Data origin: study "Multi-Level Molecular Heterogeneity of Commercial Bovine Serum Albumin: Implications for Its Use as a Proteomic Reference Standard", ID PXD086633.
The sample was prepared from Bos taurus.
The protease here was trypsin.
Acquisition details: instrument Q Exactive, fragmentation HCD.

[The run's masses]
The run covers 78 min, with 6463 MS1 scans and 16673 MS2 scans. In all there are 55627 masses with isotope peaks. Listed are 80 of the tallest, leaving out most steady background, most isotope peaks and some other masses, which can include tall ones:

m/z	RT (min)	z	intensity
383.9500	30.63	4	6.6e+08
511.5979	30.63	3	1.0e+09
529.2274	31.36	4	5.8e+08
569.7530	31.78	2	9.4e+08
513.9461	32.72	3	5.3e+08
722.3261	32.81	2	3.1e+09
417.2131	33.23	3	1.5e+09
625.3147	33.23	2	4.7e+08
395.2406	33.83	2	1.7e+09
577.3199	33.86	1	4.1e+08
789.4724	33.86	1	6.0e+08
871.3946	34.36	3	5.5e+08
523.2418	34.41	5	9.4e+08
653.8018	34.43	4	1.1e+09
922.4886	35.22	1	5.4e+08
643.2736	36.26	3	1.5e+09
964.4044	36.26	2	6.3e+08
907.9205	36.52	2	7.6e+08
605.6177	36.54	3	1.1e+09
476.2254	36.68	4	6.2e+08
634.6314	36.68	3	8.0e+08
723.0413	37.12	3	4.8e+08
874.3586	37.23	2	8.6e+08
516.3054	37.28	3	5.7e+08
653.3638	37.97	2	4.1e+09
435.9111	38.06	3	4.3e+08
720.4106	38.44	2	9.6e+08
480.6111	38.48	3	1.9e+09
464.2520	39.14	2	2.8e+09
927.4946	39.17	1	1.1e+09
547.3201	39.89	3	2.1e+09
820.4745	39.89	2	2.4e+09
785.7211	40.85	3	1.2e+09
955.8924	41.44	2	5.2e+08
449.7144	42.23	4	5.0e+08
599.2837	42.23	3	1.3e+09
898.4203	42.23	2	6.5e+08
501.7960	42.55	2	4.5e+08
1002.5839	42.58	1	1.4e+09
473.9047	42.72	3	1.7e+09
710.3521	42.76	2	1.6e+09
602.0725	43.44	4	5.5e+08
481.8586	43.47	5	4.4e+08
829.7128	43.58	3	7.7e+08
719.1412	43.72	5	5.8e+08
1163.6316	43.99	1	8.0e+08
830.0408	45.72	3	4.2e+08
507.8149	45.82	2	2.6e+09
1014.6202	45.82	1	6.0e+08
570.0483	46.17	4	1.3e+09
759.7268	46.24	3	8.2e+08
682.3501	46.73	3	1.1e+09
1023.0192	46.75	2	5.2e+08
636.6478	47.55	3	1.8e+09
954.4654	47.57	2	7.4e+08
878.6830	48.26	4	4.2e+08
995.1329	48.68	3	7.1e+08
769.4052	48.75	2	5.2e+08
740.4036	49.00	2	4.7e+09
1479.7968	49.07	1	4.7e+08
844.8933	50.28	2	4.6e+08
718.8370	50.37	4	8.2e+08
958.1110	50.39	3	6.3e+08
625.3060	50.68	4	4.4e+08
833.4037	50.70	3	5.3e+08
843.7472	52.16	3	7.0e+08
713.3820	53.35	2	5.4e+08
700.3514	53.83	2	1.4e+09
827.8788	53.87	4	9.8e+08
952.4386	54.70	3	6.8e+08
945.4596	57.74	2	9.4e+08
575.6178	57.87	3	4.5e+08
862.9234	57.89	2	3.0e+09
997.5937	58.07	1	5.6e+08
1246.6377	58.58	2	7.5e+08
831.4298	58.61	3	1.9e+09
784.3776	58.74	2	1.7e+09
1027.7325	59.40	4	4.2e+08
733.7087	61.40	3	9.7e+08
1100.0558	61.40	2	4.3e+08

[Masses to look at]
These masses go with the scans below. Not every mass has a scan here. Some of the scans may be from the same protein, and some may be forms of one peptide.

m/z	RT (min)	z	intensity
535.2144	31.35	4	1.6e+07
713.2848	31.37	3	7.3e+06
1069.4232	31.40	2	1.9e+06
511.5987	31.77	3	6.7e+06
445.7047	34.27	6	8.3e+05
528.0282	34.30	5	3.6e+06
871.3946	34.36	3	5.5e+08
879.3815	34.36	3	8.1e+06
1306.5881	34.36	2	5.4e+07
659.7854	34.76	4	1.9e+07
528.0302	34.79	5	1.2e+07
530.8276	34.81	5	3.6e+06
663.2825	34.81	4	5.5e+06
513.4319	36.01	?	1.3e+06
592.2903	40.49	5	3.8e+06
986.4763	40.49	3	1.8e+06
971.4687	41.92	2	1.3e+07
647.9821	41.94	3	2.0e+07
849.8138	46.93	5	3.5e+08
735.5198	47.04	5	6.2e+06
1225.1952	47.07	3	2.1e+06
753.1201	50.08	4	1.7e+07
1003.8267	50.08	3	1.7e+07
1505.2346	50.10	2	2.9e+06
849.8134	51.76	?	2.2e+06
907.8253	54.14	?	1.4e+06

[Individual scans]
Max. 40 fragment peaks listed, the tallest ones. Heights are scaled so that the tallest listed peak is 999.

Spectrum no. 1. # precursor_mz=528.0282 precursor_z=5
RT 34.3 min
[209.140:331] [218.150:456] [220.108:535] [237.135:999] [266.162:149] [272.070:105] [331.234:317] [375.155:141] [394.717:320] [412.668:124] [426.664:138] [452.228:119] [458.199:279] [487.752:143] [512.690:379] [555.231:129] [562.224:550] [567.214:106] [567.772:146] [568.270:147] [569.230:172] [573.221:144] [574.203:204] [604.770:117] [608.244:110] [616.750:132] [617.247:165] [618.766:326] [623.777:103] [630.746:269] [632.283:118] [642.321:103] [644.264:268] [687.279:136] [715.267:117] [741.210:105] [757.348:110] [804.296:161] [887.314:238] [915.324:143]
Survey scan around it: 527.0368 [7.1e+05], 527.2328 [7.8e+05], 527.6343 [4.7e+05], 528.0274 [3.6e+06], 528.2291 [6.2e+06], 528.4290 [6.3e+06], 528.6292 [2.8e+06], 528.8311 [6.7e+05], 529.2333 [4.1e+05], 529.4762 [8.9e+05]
Peak identities:
y2 +AK: 218.150
y3 +L: 331.234
y7++: 394.717
y8++ +D: 452.228
y9++ +A: 487.752
y11++ +E(al)C(cam): 644.264
y13++ +LL: 757.348
b2 +VH: 237.135
b9++: 562.224
b9+++: 375.155
b10++ +L: 618.766
a2: 209.140
HK internal: 266.162
ADDR internal: 458.199
HKEC(cam) internal: 555.231
Top candidate: VHKEC(cam)C(cam)HGDLLEC(cam)ADDRADLAK + an aluminium ion in place of three protons (+23.958 Da) (site open)
P(correct): 40%
Protein: Albumin (ALB, P02769), if the peptide is right

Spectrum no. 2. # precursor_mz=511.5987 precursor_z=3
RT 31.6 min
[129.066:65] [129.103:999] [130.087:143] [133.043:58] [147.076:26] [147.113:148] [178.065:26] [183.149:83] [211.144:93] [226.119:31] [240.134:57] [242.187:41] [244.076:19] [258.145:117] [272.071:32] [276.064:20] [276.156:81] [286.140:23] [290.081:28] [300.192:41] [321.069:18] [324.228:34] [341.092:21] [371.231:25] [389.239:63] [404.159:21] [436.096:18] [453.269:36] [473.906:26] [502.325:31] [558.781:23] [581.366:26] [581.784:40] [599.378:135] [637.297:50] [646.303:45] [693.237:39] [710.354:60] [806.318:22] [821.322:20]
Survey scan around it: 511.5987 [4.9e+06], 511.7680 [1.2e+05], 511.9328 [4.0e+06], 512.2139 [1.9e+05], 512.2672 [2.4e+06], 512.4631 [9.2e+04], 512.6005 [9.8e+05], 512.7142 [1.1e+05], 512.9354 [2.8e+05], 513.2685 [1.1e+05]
Peak identities:
y1 +K: 147.113
y2 +E: 276.156
y3 +L: 389.239
y4 +L: 502.325
y5 +P: 599.378
y5++: 300.192
y9++: 581.784
y10++ +E: 646.303
y11++ +K: 710.354
y11+++: 473.906
b2 +LK: 242.187
b3 +E: 371.231
b6 +C(cam)C(cam)D: 806.318
y1-H2O: 129.103
y1-NH3: 130.087
y2-H2O: 258.145
y5-H2O: 581.366
y10-H2O++: 637.297
PLL internal: 324.228
C(cam)DK internal: 404.159
C(cam)C(cam)D internal: 436.096
PLLE internal: 453.269
imm(C(cam)): 133.043
Top candidate: LKEC(cam)C(cam)DKPLLEK
P(correct): 99%
Protein: Albumin (ALB, P02769)

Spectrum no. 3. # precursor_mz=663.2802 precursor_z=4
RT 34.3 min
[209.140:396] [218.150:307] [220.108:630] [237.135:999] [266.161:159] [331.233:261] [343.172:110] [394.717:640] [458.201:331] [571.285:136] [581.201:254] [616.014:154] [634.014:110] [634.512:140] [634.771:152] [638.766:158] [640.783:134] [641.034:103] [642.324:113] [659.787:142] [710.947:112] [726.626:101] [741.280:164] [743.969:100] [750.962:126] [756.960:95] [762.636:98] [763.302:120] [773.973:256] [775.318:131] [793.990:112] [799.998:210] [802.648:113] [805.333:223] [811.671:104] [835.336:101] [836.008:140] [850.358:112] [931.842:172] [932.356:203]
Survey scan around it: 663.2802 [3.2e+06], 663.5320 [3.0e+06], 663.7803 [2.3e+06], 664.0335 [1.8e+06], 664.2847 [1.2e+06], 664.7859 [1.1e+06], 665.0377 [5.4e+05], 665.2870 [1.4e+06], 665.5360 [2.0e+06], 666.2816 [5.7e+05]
Peak identities:
y2 +AK: 218.150
y3 +L: 331.233
y7++: 394.717
y15++: 850.358
y19+++: 762.636
y20+++ +K: 805.333
b2 +VH: 237.135
b9++: 581.201
b15++: 931.842
b19+++: 773.973
b20+++ +L: 811.671
b21+++ +A: 835.336
a2: 209.140
HK internal: 266.161
DRA internal: 343.172
ADDR internal: 458.201
Top candidate: VHKEC(cam)C(cam)HGDLLEC(cam)ADDRADLAK with a calcium ion in place of two protons (+37.947 Da) (unlocalised)
P(correct): 40%
Protein: Albumin (ALB, P02769), if the peptide is right

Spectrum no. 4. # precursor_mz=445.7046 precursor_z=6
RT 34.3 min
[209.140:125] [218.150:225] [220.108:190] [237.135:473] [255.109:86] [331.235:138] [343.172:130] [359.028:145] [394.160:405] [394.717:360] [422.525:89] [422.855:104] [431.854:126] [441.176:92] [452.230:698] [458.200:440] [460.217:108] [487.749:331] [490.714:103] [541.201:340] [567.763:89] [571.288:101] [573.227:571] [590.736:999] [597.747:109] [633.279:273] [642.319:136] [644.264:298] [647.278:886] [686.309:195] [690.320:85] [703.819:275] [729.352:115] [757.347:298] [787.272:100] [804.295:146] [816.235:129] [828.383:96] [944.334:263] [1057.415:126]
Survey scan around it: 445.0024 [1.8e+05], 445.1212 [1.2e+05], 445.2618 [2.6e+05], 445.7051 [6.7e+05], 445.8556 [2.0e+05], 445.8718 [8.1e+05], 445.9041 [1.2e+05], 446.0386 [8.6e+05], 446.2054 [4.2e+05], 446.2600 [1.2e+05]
Peak identities:
y2 +AK: 218.150
y3 +L: 331.235
y7++: 394.717
y8++ +D: 452.230
y9++ +A: 487.749
y10++ +C(cam): 567.763
b2 +VH: 237.135
b9++: 590.736
b9+++: 394.160
b10++ +L: 647.278
b10+++: 431.854
b11++ +L: 703.819
a2: 209.140
DRA internal: 343.172
ADDR internal: 458.200
Top candidate: VHKEC(cam)C(cam)H(cam)GDLLEC(cam)ADDRADLAK
P(correct): 20%
Other possibilities: VHK(cam)EC(cam)C(cam)HGDLLEC(cam)ADDRADLAK (5%); VHKE(cam)C(cam)C(cam)HGDLLEC(cam)ADDRADLAK (5%); VHKEC(cam)C(cam)HGD(cam)LLEC(cam)ADDRADLAK (5%)
The fragments leave the site open.
Protein: Albumin (ALB, P02769), if the peptide is right

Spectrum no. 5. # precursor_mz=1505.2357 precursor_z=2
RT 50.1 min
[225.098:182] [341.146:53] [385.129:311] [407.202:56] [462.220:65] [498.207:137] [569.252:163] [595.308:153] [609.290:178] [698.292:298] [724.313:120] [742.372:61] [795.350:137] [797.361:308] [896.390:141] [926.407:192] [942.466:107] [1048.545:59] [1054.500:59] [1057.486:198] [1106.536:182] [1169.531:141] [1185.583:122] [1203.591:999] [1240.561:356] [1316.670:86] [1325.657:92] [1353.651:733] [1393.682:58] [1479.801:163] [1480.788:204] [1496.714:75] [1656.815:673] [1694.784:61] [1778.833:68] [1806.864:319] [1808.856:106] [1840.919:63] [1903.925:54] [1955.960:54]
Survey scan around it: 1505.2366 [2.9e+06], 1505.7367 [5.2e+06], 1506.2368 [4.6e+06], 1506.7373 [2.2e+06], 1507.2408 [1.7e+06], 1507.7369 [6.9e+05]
Peak identities:
y4: 462.220
y5 +F: 609.290
y6 +D: 724.313
y7 +A: 795.350
y8 +T: 896.390
y10 +PL: 1106.536
y11 +P: 1203.591
y12 +L: 1316.670
y15 +PEN: 1656.815
y17 +AI: 1840.919
y18 +D: 1955.960
b2 +SH: 225.098
b3 +C(cam): 385.129
b4 +I: 498.207
b5 +A: 569.252
b6 +E: 698.292
b7 +V: 797.361
b8 +E: 926.407
b9 +K: 1054.500
b10 +D: 1169.531
b11 +A: 1240.561
b12 +I: 1353.651
b16: 1806.864
b17 +P: 1903.925
y11-H2O: 1185.583
a12: 1325.657
precursor-NH3++: 1496.714
PEN internal: 341.146
PPLTAD internal: 595.308
Top candidate: SHC(cam)IAEVEKDAIPENLPPLTADFAEDK
P(correct): 99%
Protein: Albumin (ALB, P02769)

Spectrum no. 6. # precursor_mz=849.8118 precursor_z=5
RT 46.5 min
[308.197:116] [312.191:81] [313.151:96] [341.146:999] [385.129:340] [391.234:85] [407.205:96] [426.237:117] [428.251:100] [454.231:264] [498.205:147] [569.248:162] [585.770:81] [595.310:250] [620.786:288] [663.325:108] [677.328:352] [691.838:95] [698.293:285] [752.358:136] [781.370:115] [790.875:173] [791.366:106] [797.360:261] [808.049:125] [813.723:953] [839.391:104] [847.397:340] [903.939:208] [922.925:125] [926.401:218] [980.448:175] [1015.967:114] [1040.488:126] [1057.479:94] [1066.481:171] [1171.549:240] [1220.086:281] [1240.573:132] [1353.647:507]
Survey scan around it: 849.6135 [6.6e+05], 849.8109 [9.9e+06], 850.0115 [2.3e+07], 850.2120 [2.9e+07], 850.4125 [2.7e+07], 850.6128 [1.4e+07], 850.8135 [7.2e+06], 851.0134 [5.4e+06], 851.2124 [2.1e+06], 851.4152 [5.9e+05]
Against scan 5, the neutral mass is about 1235.57 Da heavier. The peaks in common include scan 5's b3, b4, b5, b6, b7, b8, b11 and b12.
Peak identities:
y6: 752.358
y8 +C(cam)K: 1040.488
y11++ +KDV: 691.838
y15++: 922.925
y16++ +D: 980.448
y17++ +A: 1015.967
y18++ +T: 1066.481
y20++ +PL: 1171.549
y20+++: 781.370
y21++ +P: 1220.086
y21+++: 813.723
b3 +SHC(cam): 385.129
b4 +I: 498.205
b5 +A: 569.248
b6 +E: 698.293
b7 +V: 797.360
b8 +E: 926.401
b11 +KDA: 1240.573
b11++: 620.786
b12 +I: 1353.647
b12++: 677.328
b15++ +PEN: 847.397
b16++ +L: 903.939
y18-H2O++: 1057.479
LPP internal: 308.197
PLT internal: 312.191
PEN internal: 341.146
KDAI internal: 428.251
IPEN internal: 454.231
PPLTAD internal: 595.310
Top candidate: SHC(cam)IAEVEKDAIPENLPPLTADFAEDKDVC(cam)KNYQEAK
P(correct): 99%
Protein: Albumin (ALB, P02769)

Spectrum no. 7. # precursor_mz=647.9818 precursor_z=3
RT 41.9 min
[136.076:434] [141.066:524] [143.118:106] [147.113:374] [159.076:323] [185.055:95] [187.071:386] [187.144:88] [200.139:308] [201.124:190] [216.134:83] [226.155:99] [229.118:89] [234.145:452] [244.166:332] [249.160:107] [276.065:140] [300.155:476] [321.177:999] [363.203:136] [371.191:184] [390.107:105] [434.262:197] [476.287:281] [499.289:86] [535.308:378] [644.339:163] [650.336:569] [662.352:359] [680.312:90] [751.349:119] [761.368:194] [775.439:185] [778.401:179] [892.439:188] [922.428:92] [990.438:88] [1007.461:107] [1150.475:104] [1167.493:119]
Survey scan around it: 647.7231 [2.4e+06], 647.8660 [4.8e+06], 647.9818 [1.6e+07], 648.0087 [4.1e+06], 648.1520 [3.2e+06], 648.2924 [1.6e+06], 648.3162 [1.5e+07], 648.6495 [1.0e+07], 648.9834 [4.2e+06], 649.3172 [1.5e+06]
Peak identities:
y1 +K: 147.113
y2 +S: 234.145
y3 +S: 321.177
y4 +I: 434.262
y5 +T: 535.308
y6 +D: 650.336
y7 +Q: 778.401
y8 +N: 892.439
y9 +D: 1007.461
y10 +C(cam): 1167.493
b2 +AD: 187.071
b3 +L: 300.155
b4 +A: 371.191
b5 +K: 499.289
b6 +Y: 662.352
b7 +I: 775.439
y2-H2O: 216.134
y7-NH3: 761.368
y9-NH3: 990.438
y10-NH3: 1150.475
b6-H2O: 644.339
a2: 159.076
AK internal: 200.139
IS internal: 201.124
DL internal: 229.118
C(cam)D internal: 276.065
AKY internal: 363.203
C(cam)DN internal: 390.107
LAKY internal: 476.287
imm(Y): 136.076
Top candidate: ADLAKYIC(cam)DNQDTISSK
P(correct): 99%
Protein: Albumin (ALB, P02769)

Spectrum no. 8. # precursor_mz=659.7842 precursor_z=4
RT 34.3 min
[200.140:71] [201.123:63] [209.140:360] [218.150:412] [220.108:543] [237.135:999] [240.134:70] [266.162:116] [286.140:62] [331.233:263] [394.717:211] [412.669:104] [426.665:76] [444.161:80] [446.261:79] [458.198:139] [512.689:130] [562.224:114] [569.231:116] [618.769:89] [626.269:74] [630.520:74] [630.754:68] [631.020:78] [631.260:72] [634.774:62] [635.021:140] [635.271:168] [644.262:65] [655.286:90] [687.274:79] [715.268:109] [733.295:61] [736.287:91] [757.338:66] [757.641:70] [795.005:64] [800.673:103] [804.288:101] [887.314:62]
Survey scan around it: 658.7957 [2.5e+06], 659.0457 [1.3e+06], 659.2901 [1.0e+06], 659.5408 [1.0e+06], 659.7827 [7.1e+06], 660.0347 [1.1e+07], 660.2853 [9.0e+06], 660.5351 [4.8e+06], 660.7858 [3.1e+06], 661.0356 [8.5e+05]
Peak identities:
y2 +AK: 218.150
y3 +L: 331.233
y4 +D: 446.261
y7++ +DRA: 394.717
y11++: 644.262
y20+++: 800.673
y21++++ +H: 635.021
b2 +VH: 237.135
b9++: 562.224
b10++ +L: 618.769
y2-H2O: 200.140
y2-NH3: 201.123
a2: 209.140
precursor-H2O++++: 655.286
HK internal: 266.162
GDL internal: 286.140
ADDR internal: 458.198
y21++++ iso1: 635.271
Top candidate: VHKEC(cam)C(cam)HGDLLEC(cam)ADDRADLAK plus an aluminium ion in place of three protons (+23.958 Da), site not determined
P(correct): 40%
Protein: Albumin (ALB, P02769), if the peptide is right

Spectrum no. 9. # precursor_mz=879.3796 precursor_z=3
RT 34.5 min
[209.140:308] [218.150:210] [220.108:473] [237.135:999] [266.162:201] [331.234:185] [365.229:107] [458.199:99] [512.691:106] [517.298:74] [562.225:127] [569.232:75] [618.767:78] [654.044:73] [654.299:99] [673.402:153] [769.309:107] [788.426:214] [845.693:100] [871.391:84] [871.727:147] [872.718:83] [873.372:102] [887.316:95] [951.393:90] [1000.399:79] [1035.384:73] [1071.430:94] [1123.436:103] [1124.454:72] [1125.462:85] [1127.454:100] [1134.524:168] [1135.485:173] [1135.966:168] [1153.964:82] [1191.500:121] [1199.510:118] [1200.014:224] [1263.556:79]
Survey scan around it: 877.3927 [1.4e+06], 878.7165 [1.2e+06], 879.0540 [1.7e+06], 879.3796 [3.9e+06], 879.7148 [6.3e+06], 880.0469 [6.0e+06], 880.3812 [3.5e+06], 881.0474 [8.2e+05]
Peak identities:
y2 +AK: 218.150
y3 +L: 331.234
y5 +AD: 517.298
y6 +R: 673.402
y7 +D: 788.426
y10 +C(cam)AD: 1134.524
b2 +VH: 237.135
b3 +K: 365.229
b5 +EC(cam): 654.299
b7 +C(cam)H: 951.393
b9 +GD: 1123.436
b9++: 562.225
b10++ +L: 618.767
y19-H2O++: 1127.454
y20-H2O++: 1191.500
a2: 209.140
precursor-H2O+++: 873.372
HK internal: 266.162
ADDR internal: 458.199
Top candidate: VHKEC(cam)C(cam)HGDLLEC(cam)ADDRADLAK, carrying an aluminium ion in place of three protons (+23.958 Da) at an undetermined site
P(correct): 90%
Protein: Albumin (ALB, P02769)

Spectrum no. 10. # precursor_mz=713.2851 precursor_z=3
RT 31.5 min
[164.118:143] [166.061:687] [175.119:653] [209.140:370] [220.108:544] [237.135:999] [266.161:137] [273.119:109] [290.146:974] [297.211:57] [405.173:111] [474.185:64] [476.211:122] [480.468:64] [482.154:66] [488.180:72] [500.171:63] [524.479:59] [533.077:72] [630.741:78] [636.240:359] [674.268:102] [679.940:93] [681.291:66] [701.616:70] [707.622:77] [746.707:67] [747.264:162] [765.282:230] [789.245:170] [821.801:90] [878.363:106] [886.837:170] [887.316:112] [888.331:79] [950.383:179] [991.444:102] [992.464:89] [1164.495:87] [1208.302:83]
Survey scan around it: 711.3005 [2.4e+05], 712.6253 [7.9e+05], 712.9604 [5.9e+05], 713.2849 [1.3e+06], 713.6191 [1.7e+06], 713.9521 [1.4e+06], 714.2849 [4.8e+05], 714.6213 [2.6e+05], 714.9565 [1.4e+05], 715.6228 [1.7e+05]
Against scan 9, this peptide measures about 498.28 Da lighter. Recurring here: that scan's b2. Moved by the same mass: that scan's y6 to 175.119 (y1 here), y7 to 290.146 (y2 here), y10 to 636.240 (y5 here).
Peak identities:
y1 +R: 175.119
y2 +D: 290.146
y3 +D: 405.173
y4 +A: 476.211
y5 +C(cam): 636.240
y6 +E: 765.282
y7 +L: 878.363
y8 +L: 991.444
y14++: 887.316
b2 +VH: 237.135
b7++: 488.180
b10++ +GDL: 630.741
y2-NH3: 273.119
y6-H2O: 747.264
a2: 209.140
HK internal: 266.161
Top candidate: VHKEC(cam)C(cam)HGDLLEC(cam)ADDR and an aluminium ion in place of three protons (+23.958 Da), position not fixed by the fragments
P(correct): 90%
Protein: Albumin (ALB, P02769)

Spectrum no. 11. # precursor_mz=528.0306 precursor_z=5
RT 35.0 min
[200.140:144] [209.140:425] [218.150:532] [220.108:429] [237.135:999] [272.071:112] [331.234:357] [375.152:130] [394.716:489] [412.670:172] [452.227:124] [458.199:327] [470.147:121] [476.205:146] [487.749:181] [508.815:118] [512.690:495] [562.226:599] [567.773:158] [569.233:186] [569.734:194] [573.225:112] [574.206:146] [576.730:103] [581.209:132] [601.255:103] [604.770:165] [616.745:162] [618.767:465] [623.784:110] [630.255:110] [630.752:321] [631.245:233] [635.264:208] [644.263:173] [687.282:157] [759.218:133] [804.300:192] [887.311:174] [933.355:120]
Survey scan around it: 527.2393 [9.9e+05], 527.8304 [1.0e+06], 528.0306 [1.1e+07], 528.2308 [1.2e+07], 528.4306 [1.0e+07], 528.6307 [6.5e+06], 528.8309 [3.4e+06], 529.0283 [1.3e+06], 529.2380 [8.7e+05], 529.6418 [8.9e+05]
The same neutral mass as scan 9, at another charge and at about the same time. Recurring here: that scan's b2, b9++, b10++, y2 and y3.
Peak identities:
y2 +AK: 218.150
y3 +L: 331.234
y7++: 394.716
y8++ +D: 452.227
y9++ +A: 487.749
y11++ +E(al)C(cam): 644.263
b2 +VH: 237.135
b7++: 476.205
b9++ +GD: 562.226
b9+++: 375.152
b10++ +L: 618.767
y2-H2O: 200.140
y11-H2O++: 635.264
a2: 209.140
ADDR internal: 458.199
C(cam)HGD internal: 470.147
Top candidate: VHKEC(cam)C(cam)HGDLLEC(cam)ADDRADLAK plus an aluminium ion in place of three protons (+23.958 Da), site not determined
P(correct): 90%
Protein: Albumin (ALB, P02769)

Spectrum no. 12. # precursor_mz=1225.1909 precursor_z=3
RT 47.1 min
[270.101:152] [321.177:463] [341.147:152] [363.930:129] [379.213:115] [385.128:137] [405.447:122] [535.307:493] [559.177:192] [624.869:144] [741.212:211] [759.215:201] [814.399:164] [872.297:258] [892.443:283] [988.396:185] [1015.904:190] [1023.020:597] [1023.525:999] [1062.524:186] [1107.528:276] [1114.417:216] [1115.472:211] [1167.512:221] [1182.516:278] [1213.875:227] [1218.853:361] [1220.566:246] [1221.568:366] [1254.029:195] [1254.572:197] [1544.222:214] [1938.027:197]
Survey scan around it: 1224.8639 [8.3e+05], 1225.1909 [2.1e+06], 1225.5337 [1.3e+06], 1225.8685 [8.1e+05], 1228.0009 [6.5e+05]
Peak identities: none made
Top candidate: no confident match

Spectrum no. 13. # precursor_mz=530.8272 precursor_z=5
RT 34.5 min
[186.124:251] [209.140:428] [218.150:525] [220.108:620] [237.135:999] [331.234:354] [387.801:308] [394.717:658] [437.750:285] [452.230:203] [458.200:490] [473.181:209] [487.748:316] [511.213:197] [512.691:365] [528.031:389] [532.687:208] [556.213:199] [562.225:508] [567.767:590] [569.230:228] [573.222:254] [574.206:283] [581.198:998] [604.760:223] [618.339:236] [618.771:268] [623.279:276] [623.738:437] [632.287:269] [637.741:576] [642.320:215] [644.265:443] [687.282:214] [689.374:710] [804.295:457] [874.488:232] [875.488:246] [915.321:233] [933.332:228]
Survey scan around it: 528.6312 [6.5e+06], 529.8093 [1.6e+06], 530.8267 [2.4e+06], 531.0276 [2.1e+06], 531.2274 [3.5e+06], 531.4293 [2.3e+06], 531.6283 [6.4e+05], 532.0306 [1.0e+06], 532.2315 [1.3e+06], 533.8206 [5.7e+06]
Peak identities:
y2 +AK: 218.150
y3 +L: 331.234
y7++: 394.717
y8++ +D: 452.230
y9++ +A: 487.748
y10++ +C(cam): 567.767
y11++ +E: 632.287
b2 +VH: 237.135
b9++: 581.198
b9+++: 387.801
b10++ +L: 637.741
y11-H2O++: 623.279
a2: 209.140
ADDR internal: 458.200
Top candidate: VHKEC(cam)C(cam)HGDLLEC(cam)ADDRADLAK + a calcium ion in place of two protons (+37.947 Da) (site open)
P(correct): 40%
Protein: Albumin (ALB, P02769), if the peptide is right

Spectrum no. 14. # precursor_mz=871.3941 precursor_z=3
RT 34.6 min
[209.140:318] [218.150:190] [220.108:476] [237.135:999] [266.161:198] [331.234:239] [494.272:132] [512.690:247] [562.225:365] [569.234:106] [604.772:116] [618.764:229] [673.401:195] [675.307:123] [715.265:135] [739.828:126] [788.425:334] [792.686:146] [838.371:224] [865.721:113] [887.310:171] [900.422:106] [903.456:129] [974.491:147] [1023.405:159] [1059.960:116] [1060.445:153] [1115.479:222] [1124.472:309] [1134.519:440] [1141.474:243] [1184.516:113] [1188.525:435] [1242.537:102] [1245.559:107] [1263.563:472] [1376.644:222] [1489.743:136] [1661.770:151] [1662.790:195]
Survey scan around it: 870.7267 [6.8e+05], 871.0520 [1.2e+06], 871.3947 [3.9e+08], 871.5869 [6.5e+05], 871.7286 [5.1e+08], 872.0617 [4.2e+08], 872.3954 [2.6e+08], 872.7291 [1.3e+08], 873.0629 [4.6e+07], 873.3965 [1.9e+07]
Relative to scan 11, this peptide measures about 23.96 Da lighter. The peaks in common include scan 11's b2, b9++, b10++, y2 and y3.
Peak identities:
y2 +AK: 218.150
y3 +L: 331.234
y6 +RAD: 673.401
y7 +D: 788.425
y8 +D: 903.456
y9 +A: 974.491
y10 +C(cam): 1134.519
y11 +E: 1263.563
y12 +L: 1376.644
y13 +L: 1489.743
y15 +GD: 1661.770
y18++ +C(cam)C(cam)H: 1059.960
y19++ +E: 1124.472
y20++ +K: 1188.525
y20+++: 792.686
y21+++ +H: 838.371
b2 +VH: 237.135
b4 +KE: 494.272
b9++: 562.225
b10++ +L: 618.764
b11++ +L: 675.307
b12++ +E: 739.828
b19++: 1141.474
y11-H2O: 1245.559
y19-H2O++: 1115.479
a2: 209.140
precursor-NH3+++: 865.721
HK internal: 266.161
Top candidate: VHKEC(cam)C(cam)HGDLLEC(cam)ADDRADLAK
P(correct): 99%
Protein: Albumin (ALB, P02769)

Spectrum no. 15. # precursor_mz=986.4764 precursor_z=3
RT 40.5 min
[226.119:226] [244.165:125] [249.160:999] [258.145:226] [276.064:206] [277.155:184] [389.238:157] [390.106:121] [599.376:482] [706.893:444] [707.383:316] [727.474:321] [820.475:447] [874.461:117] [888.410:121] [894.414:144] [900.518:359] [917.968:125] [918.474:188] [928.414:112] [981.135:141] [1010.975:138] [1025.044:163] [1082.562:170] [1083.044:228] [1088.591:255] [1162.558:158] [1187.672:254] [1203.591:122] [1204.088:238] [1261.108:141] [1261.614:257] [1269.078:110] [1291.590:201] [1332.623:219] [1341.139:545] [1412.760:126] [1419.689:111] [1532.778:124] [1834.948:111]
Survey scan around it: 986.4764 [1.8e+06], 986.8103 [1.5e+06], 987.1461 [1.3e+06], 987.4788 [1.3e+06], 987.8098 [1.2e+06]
Peak identities:
y3 +LEK: 389.238
y5 +PL: 599.376
y6 +K: 727.474
y9 +C(cam)C(cam)D: 1162.558
y10 +E: 1291.590
y11 +K: 1419.689
y12 +L: 1532.778
y14++ +SK: 874.461
y15 +S: 1834.948
y15++: 917.968
y17++ +TI: 1025.044
y18++ +D: 1082.562
y20++ +NQ: 1203.591
y21++ +D: 1261.108
y22++ +C(cam): 1341.139
b2 +YI: 277.155
y2-H2O: 258.145
b22-H2O++: 1332.623
a2: 249.160
C(cam)D internal: 276.064
C(cam)DN internal: 390.106
y15++ iso1: 918.474
y20++ iso1: 1204.088
y21++ iso1: 1261.614
Top candidate: YIC(cam)DNQDTISSKLKEC(cam)C(cam)DKPLLEK
P(correct): 99%
Protein: Albumin (ALB, P02769)

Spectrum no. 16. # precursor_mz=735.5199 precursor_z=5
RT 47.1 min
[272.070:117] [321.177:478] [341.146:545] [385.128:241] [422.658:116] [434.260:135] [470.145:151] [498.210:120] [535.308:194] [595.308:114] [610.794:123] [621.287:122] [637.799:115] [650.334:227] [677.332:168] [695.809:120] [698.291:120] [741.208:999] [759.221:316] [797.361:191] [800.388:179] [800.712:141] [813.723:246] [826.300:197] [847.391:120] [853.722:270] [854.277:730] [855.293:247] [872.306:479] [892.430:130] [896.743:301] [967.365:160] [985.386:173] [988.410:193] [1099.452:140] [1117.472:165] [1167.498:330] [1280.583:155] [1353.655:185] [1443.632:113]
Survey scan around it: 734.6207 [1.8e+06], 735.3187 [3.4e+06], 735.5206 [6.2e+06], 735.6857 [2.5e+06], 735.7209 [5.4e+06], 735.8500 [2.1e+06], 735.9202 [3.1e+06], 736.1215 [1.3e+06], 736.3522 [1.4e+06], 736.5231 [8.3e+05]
Peak identities:
y3 +SSK: 321.177
y4 +I: 434.260
y5 +T: 535.308
y6 +D: 650.334
y8 +NQ: 892.430
y10 +C(cam)D: 1167.498
y11 +I: 1280.583
y12 +Y: 1443.632
y21+++: 800.388
y22+++ +C(cam): 853.722
y23+++ +E: 896.743
b6: 759.221
b7 +L: 872.306
b8 +L: 985.386
b2-H2O: 272.070
b6-H2O: 741.208
b8-H2O: 967.365
C(cam)HGD internal: 470.145
Top candidate: EC(cam)C(cam)HGDLLEC(cam)ADDRADLAKYIC(cam)DNQDTISSK selected as M+1
P(correct): 35%
Other possibilities: EC(cam)C(cam)HGDLLEC(cam)ADDR(cit)ADLAKYIC(cam)DNQDTISSK (5%)
The 1 Da shift has two readings: isotope or deamidation.
Protein: Albumin (ALB, P02769), if the peptide is right

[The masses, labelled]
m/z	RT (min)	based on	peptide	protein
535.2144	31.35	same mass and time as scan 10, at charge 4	VHKEC(cam)C(cam)HGDLLEC(cam)ADDR with an aluminium ion in place of three protons (+23.958 Da) (unlocalised)	ALB
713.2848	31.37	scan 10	VHKEC(cam)C(cam)HGDLLEC(cam)ADDR, carrying an aluminium ion in place of three protons (+23.958 Da) at an undetermined site	ALB
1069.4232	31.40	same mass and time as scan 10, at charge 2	VHKEC(cam)C(cam)HGDLLEC(cam)ADDR, carrying an aluminium ion in place of three protons (+23.958 Da) at an undetermined site	ALB
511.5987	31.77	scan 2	LKEC(cam)C(cam)DKPLLEK	ALB
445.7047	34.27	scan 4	VHKEC(cam)C(cam)H(cam)GDLLEC(cam)ADDRADLAK (only a guess)	ALB, if the peptide is right
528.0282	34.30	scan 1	VHKEC(cam)C(cam)HGDLLEC(cam)ADDRADLAK, carrying an aluminium ion in place of three protons (+23.958 Da) at an undetermined site (only a guess)	ALB, if the peptide is right
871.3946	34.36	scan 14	VHKEC(cam)C(cam)HGDLLEC(cam)ADDRADLAK	ALB
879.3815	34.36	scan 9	VHKEC(cam)C(cam)HGDLLEC(cam)ADDRADLAK plus an aluminium ion in place of three protons (+23.958 Da), site not determined	ALB
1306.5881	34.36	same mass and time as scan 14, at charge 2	VHKEC(cam)C(cam)HGDLLEC(cam)ADDRADLAK	ALB
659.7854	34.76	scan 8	VHKEC(cam)C(cam)HGDLLEC(cam)ADDRADLAK plus an aluminium ion in place of three protons (+23.958 Da), site not determined (only a guess)	ALB, if the peptide is right
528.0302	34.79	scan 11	VHKEC(cam)C(cam)HGDLLEC(cam)ADDRADLAK with an aluminium ion in place of three protons (+23.958 Da) (unlocalised)	ALB
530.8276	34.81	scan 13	VHKEC(cam)C(cam)HGDLLEC(cam)ADDRADLAK + a calcium ion in place of two protons (+37.947 Da) (site open) (only a guess)	ALB, if the peptide is right
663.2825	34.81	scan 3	VHKEC(cam)C(cam)HGDLLEC(cam)ADDRADLAK, carrying a calcium ion in place of two protons (+37.947 Da) at an undetermined site (only a guess)	ALB, if the peptide is right
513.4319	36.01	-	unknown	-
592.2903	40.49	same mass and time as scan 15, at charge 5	YIC(cam)DNQDTISSKLKEC(cam)C(cam)DKPLLEK	ALB
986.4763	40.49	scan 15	YIC(cam)DNQDTISSKLKEC(cam)C(cam)DKPLLEK	ALB
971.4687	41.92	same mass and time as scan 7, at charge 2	ADLAKYIC(cam)DNQDTISSK	ALB
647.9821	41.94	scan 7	ADLAKYIC(cam)DNQDTISSK	ALB
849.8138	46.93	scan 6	SHC(cam)IAEVEKDAIPENLPPLTADFAEDKDVC(cam)KNYQEAK	ALB
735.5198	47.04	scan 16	EC(cam)C(cam)HGDLLEC(cam)ADDRADLAKYIC(cam)DNQDTISSK selected as M+1 (only a guess)	ALB, if the peptide is right
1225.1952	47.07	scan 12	unknown	-
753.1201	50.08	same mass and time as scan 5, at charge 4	SHC(cam)IAEVEKDAIPENLPPLTADFAEDK	ALB
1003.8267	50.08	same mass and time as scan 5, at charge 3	SHC(cam)IAEVEKDAIPENLPPLTADFAEDK	ALB
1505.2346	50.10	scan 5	SHC(cam)IAEVEKDAIPENLPPLTADFAEDK	ALB
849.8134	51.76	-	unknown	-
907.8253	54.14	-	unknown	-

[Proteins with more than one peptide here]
- Scans 2, 5, 6, 7, 9, 10, 11, 14 and 15: 7 peptides of Albumin (ALB, P02769). These scans cover residues 264-346 of its 607 residues. Scans 1, 3, 4, 8, 13 and 16 may belong here too.